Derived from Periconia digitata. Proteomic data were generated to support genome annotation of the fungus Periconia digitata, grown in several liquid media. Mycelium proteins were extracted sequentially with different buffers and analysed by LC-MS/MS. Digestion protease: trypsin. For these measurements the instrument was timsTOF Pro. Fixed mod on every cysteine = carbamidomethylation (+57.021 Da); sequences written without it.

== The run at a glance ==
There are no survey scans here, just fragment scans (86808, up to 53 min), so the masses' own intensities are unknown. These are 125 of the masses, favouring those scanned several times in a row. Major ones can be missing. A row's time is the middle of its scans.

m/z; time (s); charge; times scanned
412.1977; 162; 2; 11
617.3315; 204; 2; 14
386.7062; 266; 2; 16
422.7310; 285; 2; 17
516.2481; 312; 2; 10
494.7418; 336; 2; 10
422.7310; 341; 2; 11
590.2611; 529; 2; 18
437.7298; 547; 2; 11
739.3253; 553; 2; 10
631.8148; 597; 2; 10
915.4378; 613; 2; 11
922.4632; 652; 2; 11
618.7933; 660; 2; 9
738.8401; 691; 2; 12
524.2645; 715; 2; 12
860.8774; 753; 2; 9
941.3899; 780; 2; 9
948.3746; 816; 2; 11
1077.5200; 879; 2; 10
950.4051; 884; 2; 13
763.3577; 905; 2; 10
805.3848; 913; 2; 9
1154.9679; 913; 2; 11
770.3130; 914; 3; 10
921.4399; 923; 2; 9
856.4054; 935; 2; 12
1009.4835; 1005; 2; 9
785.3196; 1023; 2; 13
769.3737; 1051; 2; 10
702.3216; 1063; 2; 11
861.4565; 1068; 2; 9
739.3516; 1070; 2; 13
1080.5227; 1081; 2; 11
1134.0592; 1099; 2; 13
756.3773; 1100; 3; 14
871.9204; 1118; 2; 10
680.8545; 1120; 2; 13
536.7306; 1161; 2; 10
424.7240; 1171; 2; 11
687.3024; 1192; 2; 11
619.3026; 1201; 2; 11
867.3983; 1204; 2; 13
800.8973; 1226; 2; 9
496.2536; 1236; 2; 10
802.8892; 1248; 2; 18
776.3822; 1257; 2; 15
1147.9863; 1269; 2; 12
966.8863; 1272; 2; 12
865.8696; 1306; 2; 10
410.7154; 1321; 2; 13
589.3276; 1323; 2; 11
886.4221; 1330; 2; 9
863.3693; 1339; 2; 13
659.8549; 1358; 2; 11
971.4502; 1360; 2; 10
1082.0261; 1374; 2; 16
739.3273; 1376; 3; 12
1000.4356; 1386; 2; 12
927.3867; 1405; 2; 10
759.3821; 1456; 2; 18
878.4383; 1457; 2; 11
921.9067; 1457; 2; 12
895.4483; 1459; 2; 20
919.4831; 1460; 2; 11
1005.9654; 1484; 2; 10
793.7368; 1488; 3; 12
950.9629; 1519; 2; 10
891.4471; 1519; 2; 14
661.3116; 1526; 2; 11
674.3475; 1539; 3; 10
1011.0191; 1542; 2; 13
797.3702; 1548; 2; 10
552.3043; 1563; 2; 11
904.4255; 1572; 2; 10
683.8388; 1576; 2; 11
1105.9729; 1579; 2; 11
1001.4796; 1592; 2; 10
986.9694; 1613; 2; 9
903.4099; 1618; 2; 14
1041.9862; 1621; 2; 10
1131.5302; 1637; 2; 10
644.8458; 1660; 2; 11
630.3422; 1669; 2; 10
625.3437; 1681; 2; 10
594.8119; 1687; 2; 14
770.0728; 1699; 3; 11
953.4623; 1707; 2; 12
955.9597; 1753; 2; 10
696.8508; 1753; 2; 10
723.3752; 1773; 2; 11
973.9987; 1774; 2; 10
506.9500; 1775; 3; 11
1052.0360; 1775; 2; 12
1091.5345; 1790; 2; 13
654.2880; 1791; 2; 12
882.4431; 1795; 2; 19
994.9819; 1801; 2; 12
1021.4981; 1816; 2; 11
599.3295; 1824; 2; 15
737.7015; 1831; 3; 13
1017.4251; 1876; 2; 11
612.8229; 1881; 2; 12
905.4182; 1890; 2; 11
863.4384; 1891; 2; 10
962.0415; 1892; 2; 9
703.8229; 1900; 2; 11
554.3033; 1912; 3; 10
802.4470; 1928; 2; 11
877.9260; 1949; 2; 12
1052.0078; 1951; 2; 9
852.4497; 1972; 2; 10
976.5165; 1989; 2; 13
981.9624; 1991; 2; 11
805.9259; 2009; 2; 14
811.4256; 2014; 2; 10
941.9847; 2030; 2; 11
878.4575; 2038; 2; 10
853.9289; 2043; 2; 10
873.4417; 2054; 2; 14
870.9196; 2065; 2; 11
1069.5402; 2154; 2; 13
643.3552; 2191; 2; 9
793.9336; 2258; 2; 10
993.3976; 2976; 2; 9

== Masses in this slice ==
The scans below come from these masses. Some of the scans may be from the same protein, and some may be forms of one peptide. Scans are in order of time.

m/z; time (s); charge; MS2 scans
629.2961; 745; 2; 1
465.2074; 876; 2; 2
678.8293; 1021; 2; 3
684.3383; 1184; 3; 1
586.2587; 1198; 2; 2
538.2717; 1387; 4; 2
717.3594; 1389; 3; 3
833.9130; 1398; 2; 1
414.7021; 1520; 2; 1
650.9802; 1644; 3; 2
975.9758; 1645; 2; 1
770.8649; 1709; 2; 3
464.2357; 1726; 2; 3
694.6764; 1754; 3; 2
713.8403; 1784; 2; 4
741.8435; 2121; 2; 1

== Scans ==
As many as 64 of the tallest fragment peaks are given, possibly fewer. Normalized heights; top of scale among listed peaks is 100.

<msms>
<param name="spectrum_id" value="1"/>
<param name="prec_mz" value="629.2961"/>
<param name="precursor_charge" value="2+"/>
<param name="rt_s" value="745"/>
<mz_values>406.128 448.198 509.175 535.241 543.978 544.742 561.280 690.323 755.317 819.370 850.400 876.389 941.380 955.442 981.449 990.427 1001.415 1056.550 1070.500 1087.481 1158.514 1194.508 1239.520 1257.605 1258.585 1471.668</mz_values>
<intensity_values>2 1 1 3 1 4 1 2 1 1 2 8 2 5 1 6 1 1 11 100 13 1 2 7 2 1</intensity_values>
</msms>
Peak assignments: y4 (448.20) | y5 +L (561.28) | y6 +E (690.32) | y7 +E (819.37) | y8 +G (876.39) | y9 +N (990.43) | y10 +P (1087.48) | y11 +A (1158.51) | y10-H2O^2+ (535.24)
Candidates:
#1 VAPNGEELDADK	very strong, 99%

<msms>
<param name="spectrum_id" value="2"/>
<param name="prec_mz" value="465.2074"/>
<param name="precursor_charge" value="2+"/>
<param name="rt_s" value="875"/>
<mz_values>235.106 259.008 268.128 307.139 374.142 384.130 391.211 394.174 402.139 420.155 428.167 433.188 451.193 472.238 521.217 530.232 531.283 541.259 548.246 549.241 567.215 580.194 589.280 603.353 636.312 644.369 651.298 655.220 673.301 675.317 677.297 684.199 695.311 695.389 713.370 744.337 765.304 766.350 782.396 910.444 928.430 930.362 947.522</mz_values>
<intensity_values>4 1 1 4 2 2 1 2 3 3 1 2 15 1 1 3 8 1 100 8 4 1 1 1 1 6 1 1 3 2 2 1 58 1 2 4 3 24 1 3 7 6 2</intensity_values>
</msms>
Peak assignments: y2 +CK (307.14) | y3 +S (394.17) | y4 +G (451.19) | y5 +P (548.25) | y6 +F (695.31) | y7 +A (766.35) | b2 +YA (235.11) | y4-H2O (433.19) | y5-H2O (530.23) | y6-H2O (677.30) | b7-H2O (765.30) | PGSC internal (402.14)
Candidates:
#1 YAFPGSCK	very strong, 99%

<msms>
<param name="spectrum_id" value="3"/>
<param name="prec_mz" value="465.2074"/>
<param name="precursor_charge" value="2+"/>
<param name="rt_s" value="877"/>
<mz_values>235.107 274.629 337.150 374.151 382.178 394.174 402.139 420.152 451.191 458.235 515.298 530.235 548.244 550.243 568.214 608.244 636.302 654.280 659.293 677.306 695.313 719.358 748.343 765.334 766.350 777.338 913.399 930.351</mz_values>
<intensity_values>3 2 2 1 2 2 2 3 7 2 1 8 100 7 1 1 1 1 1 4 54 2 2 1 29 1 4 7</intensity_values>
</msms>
Same precursor as scan 2 and at about the same time. The peaks in common include scan 2's b2, y3, y4, y5, y6 and y7.
Peak assignments: y3 +SCK (394.17) | y4 +G (451.19) | y5 +P (548.24) | y5^2+ (274.63) | y6 +F (695.31) | y7 +A (766.35) | b2 +YA (235.11) | b3 +F (382.18) | y5-H2O (530.24) | y6-H2O (677.31) | y7-H2O (748.34) | PGSC internal (402.14)
Candidates:
#1 YAFPGSCK	very strong, 99%

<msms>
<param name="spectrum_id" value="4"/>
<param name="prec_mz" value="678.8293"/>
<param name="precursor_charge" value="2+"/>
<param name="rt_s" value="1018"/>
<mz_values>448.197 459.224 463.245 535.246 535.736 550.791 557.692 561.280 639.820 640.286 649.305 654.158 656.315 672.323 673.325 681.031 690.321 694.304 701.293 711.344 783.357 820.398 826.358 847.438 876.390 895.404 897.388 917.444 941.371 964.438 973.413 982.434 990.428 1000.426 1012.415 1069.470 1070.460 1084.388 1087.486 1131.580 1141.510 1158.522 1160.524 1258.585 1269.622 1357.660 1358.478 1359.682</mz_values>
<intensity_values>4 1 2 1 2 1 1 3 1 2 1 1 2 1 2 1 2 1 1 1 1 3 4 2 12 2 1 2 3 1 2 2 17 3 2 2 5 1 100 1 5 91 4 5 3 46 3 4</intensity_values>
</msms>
Relative to scan 1, this peptide measures about 99.07 Da heavier. The peaks in common include scan 1's y4, y5, y6, y8, y9, y10 and y11.
Peak assignments: y4 (448.20) | y5 +L (561.28) | y6 +E (690.32) | y8 +GE (876.39) | y9 +N (990.43) | y10 +P (1087.49) | y11 +A (1158.52) | y6-H2O (672.32) | y9-NH3 (973.41) | y10-H2O (1069.47) | y10-NH3 (1070.46) | y10-H2O^2+ (535.25) | y10-NH3^2+ (535.74) | y11-NH3 (1141.51) | PNGEEL internal (640.29)
Candidates:
#1 VVAPNGEELDADK	very strong, 99%

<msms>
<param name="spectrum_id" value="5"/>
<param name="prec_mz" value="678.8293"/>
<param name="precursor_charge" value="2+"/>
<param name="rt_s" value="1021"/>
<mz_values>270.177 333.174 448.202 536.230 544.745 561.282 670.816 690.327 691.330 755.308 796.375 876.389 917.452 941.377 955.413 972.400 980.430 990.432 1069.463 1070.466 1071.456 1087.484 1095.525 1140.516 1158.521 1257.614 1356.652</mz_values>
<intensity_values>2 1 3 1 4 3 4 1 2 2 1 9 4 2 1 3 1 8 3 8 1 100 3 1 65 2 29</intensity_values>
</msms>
Same precursor as scan 4 and at about the same time. The peaks in common include scan 4's y4, y5, y6, y8, y9, y10 and y11.
Peak assignments: y3 +ADK (333.17) | y4 +D (448.20) | y5 +L (561.28) | y6 +E (690.33) | y8 +GE (876.39) | y9 +N (990.43) | y10 +P (1087.48) | y11 +A (1158.52) | b3 +VVA (270.18) | b8 (796.38) | b11 +LDA (1095.53) | y10-H2O (1069.46) | y10-NH3 (1070.47) | y11-H2O (1140.52) | precursor (1356.65)
Candidates:
#1 VVAPNGEELDADK	very strong, 99%

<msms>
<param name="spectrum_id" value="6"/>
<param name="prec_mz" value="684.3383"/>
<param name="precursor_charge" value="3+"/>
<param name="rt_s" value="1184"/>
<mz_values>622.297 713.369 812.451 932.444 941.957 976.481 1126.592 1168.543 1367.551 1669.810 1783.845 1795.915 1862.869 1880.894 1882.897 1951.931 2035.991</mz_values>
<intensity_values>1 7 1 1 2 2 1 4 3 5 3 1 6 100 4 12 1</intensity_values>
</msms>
Compared with scan 1, this peptide measures about 793.42 Da heavier. Moved by the same mass: scan 1's y8 to 1669.81 (y15 here), y9 to 1783.85 (y16 here), y10 to 1880.89 (y17 here), y11 to 1951.93 (y18 here).
Peak assignments: y6 (713.37) | y7 +V (812.45) | y10 +ADK (1126.59) | y15 (1669.81) | y16 +N (1783.85) | y17 +P (1880.89) | y18 +A (1951.93) | y18^2+ (976.48) | y17-H2O (1862.87) | y17-NH3^2+ (932.44)
Candidates:
#1 VAPNGEELDADKVPNFHAK	strong, 90%

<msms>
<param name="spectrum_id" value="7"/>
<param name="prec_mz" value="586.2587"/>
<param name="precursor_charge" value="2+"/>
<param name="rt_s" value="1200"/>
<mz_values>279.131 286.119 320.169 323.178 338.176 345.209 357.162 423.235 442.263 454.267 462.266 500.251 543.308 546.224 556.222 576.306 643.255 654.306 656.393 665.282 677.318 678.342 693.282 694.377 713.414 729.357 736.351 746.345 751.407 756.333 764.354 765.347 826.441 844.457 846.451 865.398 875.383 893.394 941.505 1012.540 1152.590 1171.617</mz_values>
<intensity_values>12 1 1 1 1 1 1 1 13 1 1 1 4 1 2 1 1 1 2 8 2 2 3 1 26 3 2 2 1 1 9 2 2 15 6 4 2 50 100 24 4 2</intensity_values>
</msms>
Peak assignments: y2 +PY (279.13) | b3 +SLH (338.18) | b6 +PDD (665.28) | b7 +V (764.35) | b8 +E (893.39) | b3-H2O (320.17) | b7-H2O (746.35) | b8-H2O (875.38) | a7 (736.35) | a8 (865.40) | PDDVE internal (556.22)
Candidates:
#1 SLHPDDVEPY	moderate, 75%
#2 something else	very weak, 25%

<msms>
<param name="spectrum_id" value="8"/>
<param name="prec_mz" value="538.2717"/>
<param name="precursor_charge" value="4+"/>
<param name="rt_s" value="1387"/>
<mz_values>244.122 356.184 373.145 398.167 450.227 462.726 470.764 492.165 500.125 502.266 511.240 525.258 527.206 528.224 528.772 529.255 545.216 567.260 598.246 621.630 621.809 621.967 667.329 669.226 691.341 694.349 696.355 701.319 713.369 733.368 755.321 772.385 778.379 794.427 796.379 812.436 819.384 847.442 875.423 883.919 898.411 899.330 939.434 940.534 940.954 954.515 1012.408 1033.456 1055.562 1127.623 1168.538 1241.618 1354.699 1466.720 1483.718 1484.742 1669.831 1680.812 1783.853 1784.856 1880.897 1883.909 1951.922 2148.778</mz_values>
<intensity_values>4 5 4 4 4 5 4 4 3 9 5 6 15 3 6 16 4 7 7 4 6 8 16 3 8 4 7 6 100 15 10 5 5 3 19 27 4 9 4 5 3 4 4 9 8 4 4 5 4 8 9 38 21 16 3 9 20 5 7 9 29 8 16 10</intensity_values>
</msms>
Relative to scan 6, the neutral mass is about 99.06 Da heavier. Shared peaks include scan 6's y6, y7, y15, y16, y17 and y18.
Peak assignments: y4 (502.27) | y6 +PN (713.37) | y7 +V (812.44) | y8 +K (940.53) | y8^2+ (470.76) | y9 +D (1055.56) | y11 +DA (1241.62) | y12 +L (1354.70) | y15 +GEE (1669.83) | y16 +N (1783.85) | y17 +P (1880.90) | y17^2+ (940.95) | y18 +A (1951.92) | b7 (667.33) | b8 +E (796.38) | y13-NH3 (1466.72) | y13-H2O^2+ (733.37) | y16-NH3^2+ (883.92) | b8-H2O (778.38) | PNGE internal (398.17) | PNGEE internal (527.21) | PNFHA internal (567.26) | y16 isotope (1784.86)
Candidates:
#1 VVAPNGEELDADKVPNFHAK	very strong, 99%

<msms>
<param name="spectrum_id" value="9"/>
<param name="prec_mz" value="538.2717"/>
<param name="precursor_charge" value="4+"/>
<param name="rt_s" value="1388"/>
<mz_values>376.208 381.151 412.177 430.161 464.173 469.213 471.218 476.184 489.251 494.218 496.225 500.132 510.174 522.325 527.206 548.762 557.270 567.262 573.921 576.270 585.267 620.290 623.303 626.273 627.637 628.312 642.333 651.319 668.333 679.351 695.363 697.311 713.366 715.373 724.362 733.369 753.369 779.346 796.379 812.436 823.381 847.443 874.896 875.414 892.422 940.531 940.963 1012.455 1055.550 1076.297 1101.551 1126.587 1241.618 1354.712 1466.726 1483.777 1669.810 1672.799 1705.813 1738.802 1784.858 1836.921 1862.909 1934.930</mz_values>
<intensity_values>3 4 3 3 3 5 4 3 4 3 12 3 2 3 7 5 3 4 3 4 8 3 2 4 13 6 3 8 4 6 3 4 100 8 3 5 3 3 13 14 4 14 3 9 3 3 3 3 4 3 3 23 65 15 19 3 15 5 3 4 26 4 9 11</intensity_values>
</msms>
Same precursor as scan 8 and at about the same time. The peaks in common include that scan's y6, y7, y8, y9, y11, y12, y15 and y17^2+.
Peak assignments: y6 (713.37) | y7 +V (812.44) | y8 +K (940.53) | y9 +D (1055.55) | y10 +A (1126.59) | y10^3+ (376.21) | y11 +D (1241.62) | y12 +L (1354.71) | y13 +E (1483.78) | y15 +GE (1669.81) | y15^3+ (557.27) | y16^2+ +N (892.42) | y17^2+ +P (940.96) | y17^3+ (627.64) | y18^3+ +A (651.32) | b8 (796.38) | y13-NH3 (1466.73) | y13-H2O^2+ (733.37) | y17-H2O (1862.91) | y18-NH3 (1934.93) | b8-NH3 (779.35) | PNFH internal (496.23) | PNGEE internal (527.21) | PNFHA internal (567.26)
Candidates:
#1 VVAPNGEELDADKVPNFHAK	very strong, 99%

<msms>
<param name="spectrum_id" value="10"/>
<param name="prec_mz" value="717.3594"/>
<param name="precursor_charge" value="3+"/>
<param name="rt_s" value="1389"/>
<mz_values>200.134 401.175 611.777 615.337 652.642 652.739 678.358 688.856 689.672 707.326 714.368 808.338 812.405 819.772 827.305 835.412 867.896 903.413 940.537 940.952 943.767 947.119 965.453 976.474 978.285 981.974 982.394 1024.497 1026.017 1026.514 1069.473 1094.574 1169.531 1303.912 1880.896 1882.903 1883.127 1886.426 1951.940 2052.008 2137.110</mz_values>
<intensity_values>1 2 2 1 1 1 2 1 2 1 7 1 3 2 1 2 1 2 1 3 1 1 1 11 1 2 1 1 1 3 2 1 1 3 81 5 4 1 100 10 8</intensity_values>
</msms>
The same neutral mass as scan 8, at another charge and at about the same time. Recurring here: that scan's y8, y17, y17^2+ and y18.
Peak assignments: y8 (940.54) | y15^2+ (835.41) | y17 +PN (1880.90) | y17^2+ (940.95) | y18 +A (1951.94) | y18^2+ (976.47) | y19^2+ +V (1026.02) | b10 (1024.50)
Candidates:
#1 VVAPNGEELDADKVPNFHAK	strong, 90%

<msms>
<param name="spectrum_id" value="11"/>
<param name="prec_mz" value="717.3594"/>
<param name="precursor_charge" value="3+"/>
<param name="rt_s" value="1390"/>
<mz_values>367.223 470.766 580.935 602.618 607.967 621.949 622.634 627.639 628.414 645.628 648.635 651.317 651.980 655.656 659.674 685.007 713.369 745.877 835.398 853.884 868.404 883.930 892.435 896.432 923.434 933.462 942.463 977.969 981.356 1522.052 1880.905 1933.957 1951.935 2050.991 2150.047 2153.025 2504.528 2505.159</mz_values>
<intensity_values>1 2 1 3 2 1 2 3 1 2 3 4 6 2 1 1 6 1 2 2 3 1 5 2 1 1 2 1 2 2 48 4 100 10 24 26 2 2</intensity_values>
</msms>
The same precursor as scan 10 and at about the same time. Shared peaks include scan 10's y15^2+, y17 and y18.
Peak assignments: y6 (713.37) | y8^2+ +KV (470.77) | y15^2+ (835.40) | y16^2+ +N (892.44) | y17 +P (1880.91) | y17^3+ (627.64) | y18 +A (1951.94) | y18^3+ (651.32) | y19 +V (2050.99) | y16-NH3^2+ (883.93) | y18-H2O (1933.96)
Candidates:
#1 VVAPNGEELDADKVPNFHAK	strong, 90%

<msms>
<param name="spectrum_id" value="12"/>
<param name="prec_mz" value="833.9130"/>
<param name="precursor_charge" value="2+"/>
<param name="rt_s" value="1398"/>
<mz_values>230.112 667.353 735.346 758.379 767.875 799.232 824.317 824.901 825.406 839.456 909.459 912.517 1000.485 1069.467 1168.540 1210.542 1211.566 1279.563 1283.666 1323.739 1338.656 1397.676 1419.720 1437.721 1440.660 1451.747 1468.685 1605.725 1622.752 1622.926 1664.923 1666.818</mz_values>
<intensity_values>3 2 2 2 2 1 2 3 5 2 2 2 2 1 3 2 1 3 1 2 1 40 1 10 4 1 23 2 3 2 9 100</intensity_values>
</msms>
Against scan 4, the neutral mass is about 310.17 Da heavier. Shifted by that mass: scan 4's y4 to 758.38 (y7 here), y6 to 1000.49 (y9 here), y10 to 1397.68 (y13 here), y11 to 1468.69 (y14 here).
Peak assignments: y2 +PN (230.11) | y7 (758.38) | y9 +EL (1000.49) | y13 (1397.68) | y14 +A (1468.69) | b7 (667.35) | b9 +EL (909.46) | b12 +DAD (1210.54) | b13 +K (1338.66) | b14 +V (1437.72) | y11-H2O (1168.54) | b14-H2O (1419.72) | precursor-H2O^2+ (824.90) | precursor-NH3^2+ (825.41) | precursor (1666.82)
Candidates:
#1 VVAPNGEELDADKVPN	strong, 90%

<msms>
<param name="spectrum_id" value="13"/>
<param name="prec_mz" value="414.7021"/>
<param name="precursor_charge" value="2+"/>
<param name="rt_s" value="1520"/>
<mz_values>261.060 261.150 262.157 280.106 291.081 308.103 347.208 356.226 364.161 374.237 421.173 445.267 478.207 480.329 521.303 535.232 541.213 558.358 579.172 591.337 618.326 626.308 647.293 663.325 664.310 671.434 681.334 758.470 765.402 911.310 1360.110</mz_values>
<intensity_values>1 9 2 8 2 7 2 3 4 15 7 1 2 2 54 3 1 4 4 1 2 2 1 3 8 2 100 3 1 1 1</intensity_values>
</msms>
Peak assignments: y4 (374.24) | y5 +F (521.30) | y6 +C (681.33) | b2 +FC (308.10) | y6-NH3 (664.31) | a2 (280.11)
Candidates:
#1 FCFLGGK	strong, 95%

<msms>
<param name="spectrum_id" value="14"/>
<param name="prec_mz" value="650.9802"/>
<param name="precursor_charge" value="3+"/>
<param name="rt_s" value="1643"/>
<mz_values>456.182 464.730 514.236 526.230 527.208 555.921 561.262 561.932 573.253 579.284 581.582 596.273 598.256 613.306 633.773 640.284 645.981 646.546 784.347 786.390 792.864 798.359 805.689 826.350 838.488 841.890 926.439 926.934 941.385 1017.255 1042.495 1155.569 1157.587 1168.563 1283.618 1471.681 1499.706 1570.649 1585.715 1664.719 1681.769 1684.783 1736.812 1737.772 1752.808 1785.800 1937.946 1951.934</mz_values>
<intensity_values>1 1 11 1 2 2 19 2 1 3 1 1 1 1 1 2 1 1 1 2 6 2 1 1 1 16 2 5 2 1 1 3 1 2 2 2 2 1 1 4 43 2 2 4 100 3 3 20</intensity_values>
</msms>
Relative to scan 10, the neutral mass is about 199.14 Da lighter. Moved by the same mass, divided by the ion's charge: scan 10's y17 to 1681.77 (y15 here), y18 to 1752.81 (y16 here), y19^2+ to 926.44 (y17^2+ here).
Peak assignments: y4 (514.24) | y5 +V (613.31) | y9 (1042.50) | y10 +L (1155.57) | y14^2+ (792.86) | y15 +P (1681.77) | y15^3+ (561.26) | y16 +A (1752.81) | y17^2+ +V (926.44) | y5-NH3 (596.27) | y14-NH3^2+ (784.35) | PNGEE internal (527.21) | y17^2+ isotope (926.93)
Candidates:
#1 VVAPNGEELDADKVPNFH	strong, 90%

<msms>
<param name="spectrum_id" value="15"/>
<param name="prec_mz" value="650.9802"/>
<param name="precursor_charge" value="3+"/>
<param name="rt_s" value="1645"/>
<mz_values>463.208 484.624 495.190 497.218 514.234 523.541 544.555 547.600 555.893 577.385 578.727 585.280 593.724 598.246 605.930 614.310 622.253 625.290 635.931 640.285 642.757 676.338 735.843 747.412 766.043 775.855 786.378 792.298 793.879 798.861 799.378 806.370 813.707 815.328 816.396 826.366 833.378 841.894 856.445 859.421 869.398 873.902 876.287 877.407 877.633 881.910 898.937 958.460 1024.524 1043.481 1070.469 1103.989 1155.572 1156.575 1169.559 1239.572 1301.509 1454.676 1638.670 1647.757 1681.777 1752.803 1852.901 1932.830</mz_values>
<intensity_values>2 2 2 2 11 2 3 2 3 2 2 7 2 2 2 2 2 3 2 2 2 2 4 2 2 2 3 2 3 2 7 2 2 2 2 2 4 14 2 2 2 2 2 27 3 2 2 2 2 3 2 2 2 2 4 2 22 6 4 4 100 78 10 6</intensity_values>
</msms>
Peak assignments: y4 (514.23) | y10 (1155.57) | y13^2+ +GEE (735.84) | y15 +PN (1681.78) | y16 +A (1752.80) | y4-NH3 (497.22) | b16-NH3^2+ (816.40) | y10 isotope (1156.58)
Candidates:
#1 VVAPNGEELDADKVPNFH	very weak, 30%
#2 something else	moderate, 70%

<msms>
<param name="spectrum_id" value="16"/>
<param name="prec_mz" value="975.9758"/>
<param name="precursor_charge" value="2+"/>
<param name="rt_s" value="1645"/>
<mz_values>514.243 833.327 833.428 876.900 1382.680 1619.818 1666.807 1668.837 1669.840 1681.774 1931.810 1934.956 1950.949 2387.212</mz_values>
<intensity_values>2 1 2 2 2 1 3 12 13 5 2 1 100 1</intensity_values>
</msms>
Peak assignments: y4 (514.24) | y15 (1681.77) | y16^2+ +A (876.90) | precursor (1950.95)
Candidates:
#1 VVAPNGEELDADKVPNFH	weak, 60%
#2 something else	weak, 40%

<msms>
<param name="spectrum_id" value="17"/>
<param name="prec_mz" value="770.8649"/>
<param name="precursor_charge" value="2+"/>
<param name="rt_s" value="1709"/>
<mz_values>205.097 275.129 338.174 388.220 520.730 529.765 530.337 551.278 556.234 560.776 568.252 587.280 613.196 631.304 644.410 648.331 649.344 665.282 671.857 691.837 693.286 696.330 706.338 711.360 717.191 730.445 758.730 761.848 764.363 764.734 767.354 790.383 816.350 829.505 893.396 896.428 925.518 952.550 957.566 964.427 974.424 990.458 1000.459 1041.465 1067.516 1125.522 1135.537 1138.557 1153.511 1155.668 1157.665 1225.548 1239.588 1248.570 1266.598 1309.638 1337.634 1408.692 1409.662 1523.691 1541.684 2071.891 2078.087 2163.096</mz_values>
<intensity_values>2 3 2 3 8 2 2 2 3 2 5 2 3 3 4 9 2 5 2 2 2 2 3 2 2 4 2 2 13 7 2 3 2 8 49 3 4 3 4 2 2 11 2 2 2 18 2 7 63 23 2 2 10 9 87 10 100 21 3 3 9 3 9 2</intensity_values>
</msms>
Peak assignments: y4 (388.22) | y5 +Y (551.28) | y6 +P (648.33) | b6 (665.28) | b7 +V (764.36) | b8 +E (893.40) | b9 +P (990.46) | b10 +Y (1153.51) | b11 +L (1266.60) | b12 +A (1337.63) | b13 +A (1408.69) | y6-NH3 (631.30) | b10-H2O^2+ (568.25) | b11-H2O (1248.57) | a10 (1125.52) | a12 (1309.64) | precursor-H2O^2+ (761.85)
Candidates:
#1 SLHPDDVEPYLAAN	very strong, 99%

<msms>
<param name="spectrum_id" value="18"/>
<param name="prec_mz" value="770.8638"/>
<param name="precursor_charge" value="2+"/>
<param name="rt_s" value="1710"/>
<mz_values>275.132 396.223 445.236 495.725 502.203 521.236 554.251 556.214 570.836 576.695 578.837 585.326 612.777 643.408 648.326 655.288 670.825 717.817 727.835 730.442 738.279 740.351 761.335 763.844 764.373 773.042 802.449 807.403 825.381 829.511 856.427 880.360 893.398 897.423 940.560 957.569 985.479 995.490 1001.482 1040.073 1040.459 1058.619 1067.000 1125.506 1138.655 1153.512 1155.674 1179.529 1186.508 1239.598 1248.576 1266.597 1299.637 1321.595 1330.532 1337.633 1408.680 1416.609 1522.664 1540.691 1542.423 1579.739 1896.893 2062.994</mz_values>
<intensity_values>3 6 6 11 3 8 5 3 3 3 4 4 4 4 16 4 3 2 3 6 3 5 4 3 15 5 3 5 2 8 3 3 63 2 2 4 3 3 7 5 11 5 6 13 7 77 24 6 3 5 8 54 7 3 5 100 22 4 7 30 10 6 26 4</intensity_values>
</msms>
The same precursor as scan 17 and at about the same time. Recurring here: that scan's b8, b10, b11, b12, b13 and y6.
Peak assignments: y3 +AAN (275.13) | y6 +PYL (648.33) | b8 (893.40) | b9^2+ +P (495.73) | b10 +Y (1153.51) | b11 +L (1266.60) | b12 +A (1337.63) | b13 +A (1408.68) | y11-NH3 (1186.51) | b11-H2O (1248.58)
Candidates:
#1 SLHPDDVEPYLAAN	moderate, 70%
#2 something else	very weak, 30%

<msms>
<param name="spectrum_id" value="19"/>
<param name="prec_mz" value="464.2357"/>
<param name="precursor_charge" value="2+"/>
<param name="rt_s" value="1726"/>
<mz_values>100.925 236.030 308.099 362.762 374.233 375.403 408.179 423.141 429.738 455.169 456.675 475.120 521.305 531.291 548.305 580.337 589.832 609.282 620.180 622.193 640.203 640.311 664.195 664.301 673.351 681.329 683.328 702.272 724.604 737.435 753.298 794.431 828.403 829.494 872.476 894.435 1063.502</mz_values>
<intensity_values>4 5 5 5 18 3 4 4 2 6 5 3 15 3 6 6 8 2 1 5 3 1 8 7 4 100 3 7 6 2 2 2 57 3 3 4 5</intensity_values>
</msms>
Relative to scan 13, this peptide measures about 99.07 Da heavier. Recurring here: scan 13's y4, y5 and y6.
Peak assignments: y4 (374.23) | y5 +F (521.31) | y6 +C (681.33) | y7 +F (828.40) | y6-NH3 (664.30)
Candidates:
#1 VFCFLGGK	very strong, 98%

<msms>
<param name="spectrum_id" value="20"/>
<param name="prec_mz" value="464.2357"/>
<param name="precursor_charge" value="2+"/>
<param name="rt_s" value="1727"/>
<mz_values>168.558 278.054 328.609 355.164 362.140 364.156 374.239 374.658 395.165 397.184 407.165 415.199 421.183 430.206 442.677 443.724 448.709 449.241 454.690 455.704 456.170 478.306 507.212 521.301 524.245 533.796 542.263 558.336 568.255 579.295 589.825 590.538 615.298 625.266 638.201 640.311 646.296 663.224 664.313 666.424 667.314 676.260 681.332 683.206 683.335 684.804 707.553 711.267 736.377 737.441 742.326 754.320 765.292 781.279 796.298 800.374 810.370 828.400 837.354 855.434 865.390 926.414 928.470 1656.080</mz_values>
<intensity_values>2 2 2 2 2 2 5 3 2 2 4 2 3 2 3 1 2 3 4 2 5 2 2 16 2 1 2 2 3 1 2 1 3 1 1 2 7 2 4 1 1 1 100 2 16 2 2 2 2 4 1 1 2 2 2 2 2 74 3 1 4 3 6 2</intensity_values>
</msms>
Same precursor as scan 19 and at about the same time. Shared peaks include scan 19's y4, y5, y6 and y7.
Peak assignments: y4 (374.24) | y5 +F (521.30) | y6 +C (681.33) | y7 +F (828.40) | b3 +VFC (407.17) | b5 +FL (667.31) | y6-NH3 (664.31) | CFL internal (421.18) | FCFL internal (568.26)
Candidates:
#1 VFCFLGGK	very strong, 99%

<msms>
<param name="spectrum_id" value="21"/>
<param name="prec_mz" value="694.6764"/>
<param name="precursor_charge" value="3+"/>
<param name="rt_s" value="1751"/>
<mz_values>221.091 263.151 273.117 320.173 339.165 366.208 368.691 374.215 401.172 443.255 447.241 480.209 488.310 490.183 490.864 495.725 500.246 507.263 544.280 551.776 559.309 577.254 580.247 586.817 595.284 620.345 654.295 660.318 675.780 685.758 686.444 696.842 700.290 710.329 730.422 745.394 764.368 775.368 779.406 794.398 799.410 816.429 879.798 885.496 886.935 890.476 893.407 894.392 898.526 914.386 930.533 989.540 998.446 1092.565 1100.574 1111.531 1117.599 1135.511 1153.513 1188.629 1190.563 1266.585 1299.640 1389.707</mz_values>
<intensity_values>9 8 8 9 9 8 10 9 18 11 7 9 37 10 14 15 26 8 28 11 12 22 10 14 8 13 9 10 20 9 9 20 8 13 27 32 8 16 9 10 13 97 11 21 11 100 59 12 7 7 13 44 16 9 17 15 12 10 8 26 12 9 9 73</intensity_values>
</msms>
Compared with scan 17, the neutral mass is about 541.29 Da heavier. Recurring here: scan 17's b7, b8, b10 and b11. Shifted by that mass: that scan's y5 to 1092.57 (y9 here).
Peak assignments: y3 +HYK (447.24) | y6 +ANL (745.39) | y7 +A (816.43) | y9 +YL (1092.57) | b7 (764.37) | b8 +E (893.41) | b9^2+ +P (495.73) | b10 +Y (1153.51) | b10^2+ (577.25) | b11 +L (1266.59) | b16^2+ (886.94) | y7-NH3 (799.41) | y10-NH3^2+ (586.82) | b3-H2O (320.17) | b10-H2O (1135.51) | b12-H2O^2+ (660.32)
Candidates:
#1 SLHPDDVEPYLAANLHYK	strong, 90%

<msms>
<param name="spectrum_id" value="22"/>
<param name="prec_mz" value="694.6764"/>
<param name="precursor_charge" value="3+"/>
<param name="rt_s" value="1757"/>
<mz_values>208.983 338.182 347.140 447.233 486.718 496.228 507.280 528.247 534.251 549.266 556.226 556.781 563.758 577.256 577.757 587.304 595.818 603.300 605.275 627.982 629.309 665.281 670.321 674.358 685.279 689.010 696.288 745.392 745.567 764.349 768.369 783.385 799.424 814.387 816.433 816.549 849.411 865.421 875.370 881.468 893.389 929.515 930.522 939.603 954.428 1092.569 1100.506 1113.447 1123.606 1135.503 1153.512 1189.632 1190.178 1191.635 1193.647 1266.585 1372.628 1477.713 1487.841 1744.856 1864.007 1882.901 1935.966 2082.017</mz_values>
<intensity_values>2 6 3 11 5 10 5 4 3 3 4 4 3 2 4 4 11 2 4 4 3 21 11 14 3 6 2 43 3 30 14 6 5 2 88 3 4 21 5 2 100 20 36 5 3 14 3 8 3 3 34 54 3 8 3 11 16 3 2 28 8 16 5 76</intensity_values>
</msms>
Same precursor as scan 21 and at about the same time. The peaks in common include scan 21's b8, b10, b10^2+, b11, y3, y6, y7 and y9.
Peak assignments: y3 +HYK (447.23) | y5 +NL (674.36) | y6 +A (745.39) | y7 +A (816.43) | y8 +L (929.52) | y9 +Y (1092.57) | y10 +P (1189.63) | y15 (1744.86) | b3 +SLH (338.18) | b6 +PDD (665.28) | b7 +V (764.35) | b8 +E (893.39) | b10 +PY (1153.51) | b10^2+ (577.26) | b11 +L (1266.59) | y7-NH3 (799.42) | b8-H2O (875.37) | b9-H2O^2+ (486.72) | b10-H2O (1135.50) | precursor-NH3^3+ (689.01) | precursor (2082.02)
Candidates:
#1 SLHPDDVEPYLAANLHYK	very strong, 99%

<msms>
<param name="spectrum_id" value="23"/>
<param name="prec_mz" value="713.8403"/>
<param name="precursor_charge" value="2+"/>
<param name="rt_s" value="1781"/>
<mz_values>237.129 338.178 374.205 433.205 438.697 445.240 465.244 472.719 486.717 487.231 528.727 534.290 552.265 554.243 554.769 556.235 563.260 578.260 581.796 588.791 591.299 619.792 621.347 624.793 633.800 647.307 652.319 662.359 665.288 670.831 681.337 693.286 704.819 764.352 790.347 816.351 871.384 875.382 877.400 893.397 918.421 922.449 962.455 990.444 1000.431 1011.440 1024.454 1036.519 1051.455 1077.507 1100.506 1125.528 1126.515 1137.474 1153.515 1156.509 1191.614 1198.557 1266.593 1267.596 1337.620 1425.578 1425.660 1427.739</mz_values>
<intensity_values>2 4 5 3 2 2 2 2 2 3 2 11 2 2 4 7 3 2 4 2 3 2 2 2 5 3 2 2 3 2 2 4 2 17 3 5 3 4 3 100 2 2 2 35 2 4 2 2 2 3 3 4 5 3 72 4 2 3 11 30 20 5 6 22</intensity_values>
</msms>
Relative to scan 17, this peptide measures about 114.05 Da lighter. Recurring here: scan 17's b6, b7, b8, b9, b10, b11 and b12. Shifted by that mass: scan 17's y6 to 534.29 (y5 here).
Peak assignments: y5 (534.29) | b3 +SLH (338.18) | b6 +PDD (665.29) | b7 +V (764.35) | b8 +E (893.40) | b9 +P (990.44) | b10 +Y (1153.52) | b11 +L (1266.59) | b11^2+ (633.80) | b12 +A (1337.62) | b8-H2O (875.38) | b9-H2O^2+ (486.72) | b11-H2O^2+ (624.79) | a9 (962.46) | PYL internal (374.21) | PYLA internal (445.24)
Candidates:
#1 SLHPDDVEPYLAA	very strong, 99%

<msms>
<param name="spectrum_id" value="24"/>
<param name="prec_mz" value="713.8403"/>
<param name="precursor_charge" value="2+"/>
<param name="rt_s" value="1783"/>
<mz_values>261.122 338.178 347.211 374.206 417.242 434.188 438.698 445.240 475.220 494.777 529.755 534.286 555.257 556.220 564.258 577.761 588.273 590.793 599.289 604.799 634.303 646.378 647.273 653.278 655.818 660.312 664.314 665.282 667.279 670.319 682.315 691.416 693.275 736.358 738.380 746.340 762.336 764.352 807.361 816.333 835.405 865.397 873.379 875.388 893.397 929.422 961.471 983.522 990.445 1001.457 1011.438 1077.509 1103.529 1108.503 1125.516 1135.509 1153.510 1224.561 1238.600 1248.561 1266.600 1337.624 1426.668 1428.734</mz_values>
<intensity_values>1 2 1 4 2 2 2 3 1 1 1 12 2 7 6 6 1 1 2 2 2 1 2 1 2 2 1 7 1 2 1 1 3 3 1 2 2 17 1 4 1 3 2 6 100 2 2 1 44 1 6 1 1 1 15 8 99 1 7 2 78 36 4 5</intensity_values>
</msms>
The same precursor as scan 23 and at about the same time. Recurring here: scan 23's b6, b7, b8, b9, b10, b11, b12 and y5.
Peak assignments: y5 (534.29) | y12^2+ (670.32) | b3 +SLH (338.18) | b6 +PDD (665.28) | b7 +V (764.35) | b8 +E (893.40) | b9 +P (990.45) | b10 +Y (1153.51) | b11 +L (1266.60) | b12 +A (1337.62) | b6-H2O (647.27) | b7-H2O (746.34) | b8-H2O (875.39) | b10-H2O (1135.51) | b11-H2O (1248.56) | b12-H2O^2+ (660.31) | a7 (736.36) | a8 (865.40) | a10 (1125.52) | a11 (1238.60) | precursor (1426.67) | PY internal (261.12) | PYL internal (374.21) | PYLA internal (445.24) | PDDVE internal (556.22)
Candidates:
#1 SLHPDDVEPYLAA	very strong, 99%

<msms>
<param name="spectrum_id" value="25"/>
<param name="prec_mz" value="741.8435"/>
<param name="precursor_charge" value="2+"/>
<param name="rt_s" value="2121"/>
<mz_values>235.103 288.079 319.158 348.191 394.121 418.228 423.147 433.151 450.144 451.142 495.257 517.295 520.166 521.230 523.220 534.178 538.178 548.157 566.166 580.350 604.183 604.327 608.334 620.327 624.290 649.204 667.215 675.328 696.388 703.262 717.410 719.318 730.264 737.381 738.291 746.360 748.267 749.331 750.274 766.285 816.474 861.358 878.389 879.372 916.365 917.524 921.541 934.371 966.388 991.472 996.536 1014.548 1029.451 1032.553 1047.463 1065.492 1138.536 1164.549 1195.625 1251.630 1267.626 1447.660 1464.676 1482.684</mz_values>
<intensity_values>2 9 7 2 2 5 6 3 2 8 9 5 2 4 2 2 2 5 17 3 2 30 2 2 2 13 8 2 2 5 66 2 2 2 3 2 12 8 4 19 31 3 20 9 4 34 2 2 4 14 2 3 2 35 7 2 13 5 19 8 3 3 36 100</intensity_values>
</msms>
Peak assignments: y3 +GDK (319.16) | y4 +V (418.23) | y5 +V (517.30) | y6 +S (604.33) | y7 +L (717.41) | y8 +V (816.47) | y9 +T (917.52) | y10 +D (1032.55) | y11 +Y (1195.63) | b3 +N(deam)GD (288.08) | b4 +Y (451.14) | b5 +D (566.17) | b6 +T (667.22) | b7 +V (766.29) | b8 +L (879.37) | b9 +S (966.39) | b11 +VV (1164.55) | y10-H2O (1014.55) | y13-H2O^2+ (675.33) | b5-H2O (548.16) | b6-H2O (649.20) | b7-H2O (748.27) | b8-H2O (861.36) | b10-H2O (1047.46) | a4 (423.15) | a5 (538.18) | a7 (738.29) | precursor (1482.68) | DYD internal (394.12)
Candidates:
#1 N(deam)GDYDTVLSVVGDK	very strong, 99%

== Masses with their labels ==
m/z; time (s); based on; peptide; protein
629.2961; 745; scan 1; VAPNGEELDADK; tyrosinase (A0A9W4ULZ7)
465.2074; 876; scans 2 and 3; YAFPGSCK; tyrosinase (A0A9W4ULZ7)
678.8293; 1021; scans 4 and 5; VVAPNGEELDADK; tyrosinase (A0A9W4ULZ7)
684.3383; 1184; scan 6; VAPNGEELDADKVPNFHAK; tyrosinase (A0A9W4ULZ7)
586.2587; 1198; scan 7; SLHPDDVEPY (uncertain); tyrosinase (A0A9W4ULZ7), if the peptide is right
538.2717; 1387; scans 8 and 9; VVAPNGEELDADKVPNFHAK; tyrosinase (A0A9W4ULZ7)
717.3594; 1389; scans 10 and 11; VVAPNGEELDADKVPNFHAK; tyrosinase (A0A9W4ULZ7)
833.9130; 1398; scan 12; VVAPNGEELDADKVPN; tyrosinase (A0A9W4ULZ7)
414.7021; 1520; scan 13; FCFLGGK; tyrosinase (A0A9W4ULZ7)
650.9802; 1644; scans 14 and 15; VVAPNGEELDADKVPNFH; tyrosinase (A0A9W4ULZ7)
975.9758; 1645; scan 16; VVAPNGEELDADKVPNFH (uncertain); tyrosinase (A0A9W4ULZ7), if the peptide is right
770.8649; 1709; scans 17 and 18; SLHPDDVEPYLAAN; tyrosinase (A0A9W4ULZ7)
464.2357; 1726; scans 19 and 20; VFCFLGGK; tyrosinase (A0A9W4ULZ7)
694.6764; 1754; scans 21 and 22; SLHPDDVEPYLAANLHYK; tyrosinase (A0A9W4ULZ7)
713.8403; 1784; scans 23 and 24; SLHPDDVEPYLAA; tyrosinase (A0A9W4ULZ7)
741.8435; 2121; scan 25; N(deam)GDYDTVLSVVGDK; tyrosinase (A0A9W4ULZ7)

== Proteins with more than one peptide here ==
- Scans 1, 2, 3, 4, 5, 6, 8, 9, 10, 11, 12, 13, 14, 17, 19, 20, 21, 22, 23, 24 and 25: 13 peptides of tyrosinase (PDIGIT_LOCUS11558, A0A9W4ULZ7). These scans cover residues 580-609 and 701-738 of its 825 residues. Scans 7, 15, 16 and 18 may belong here too.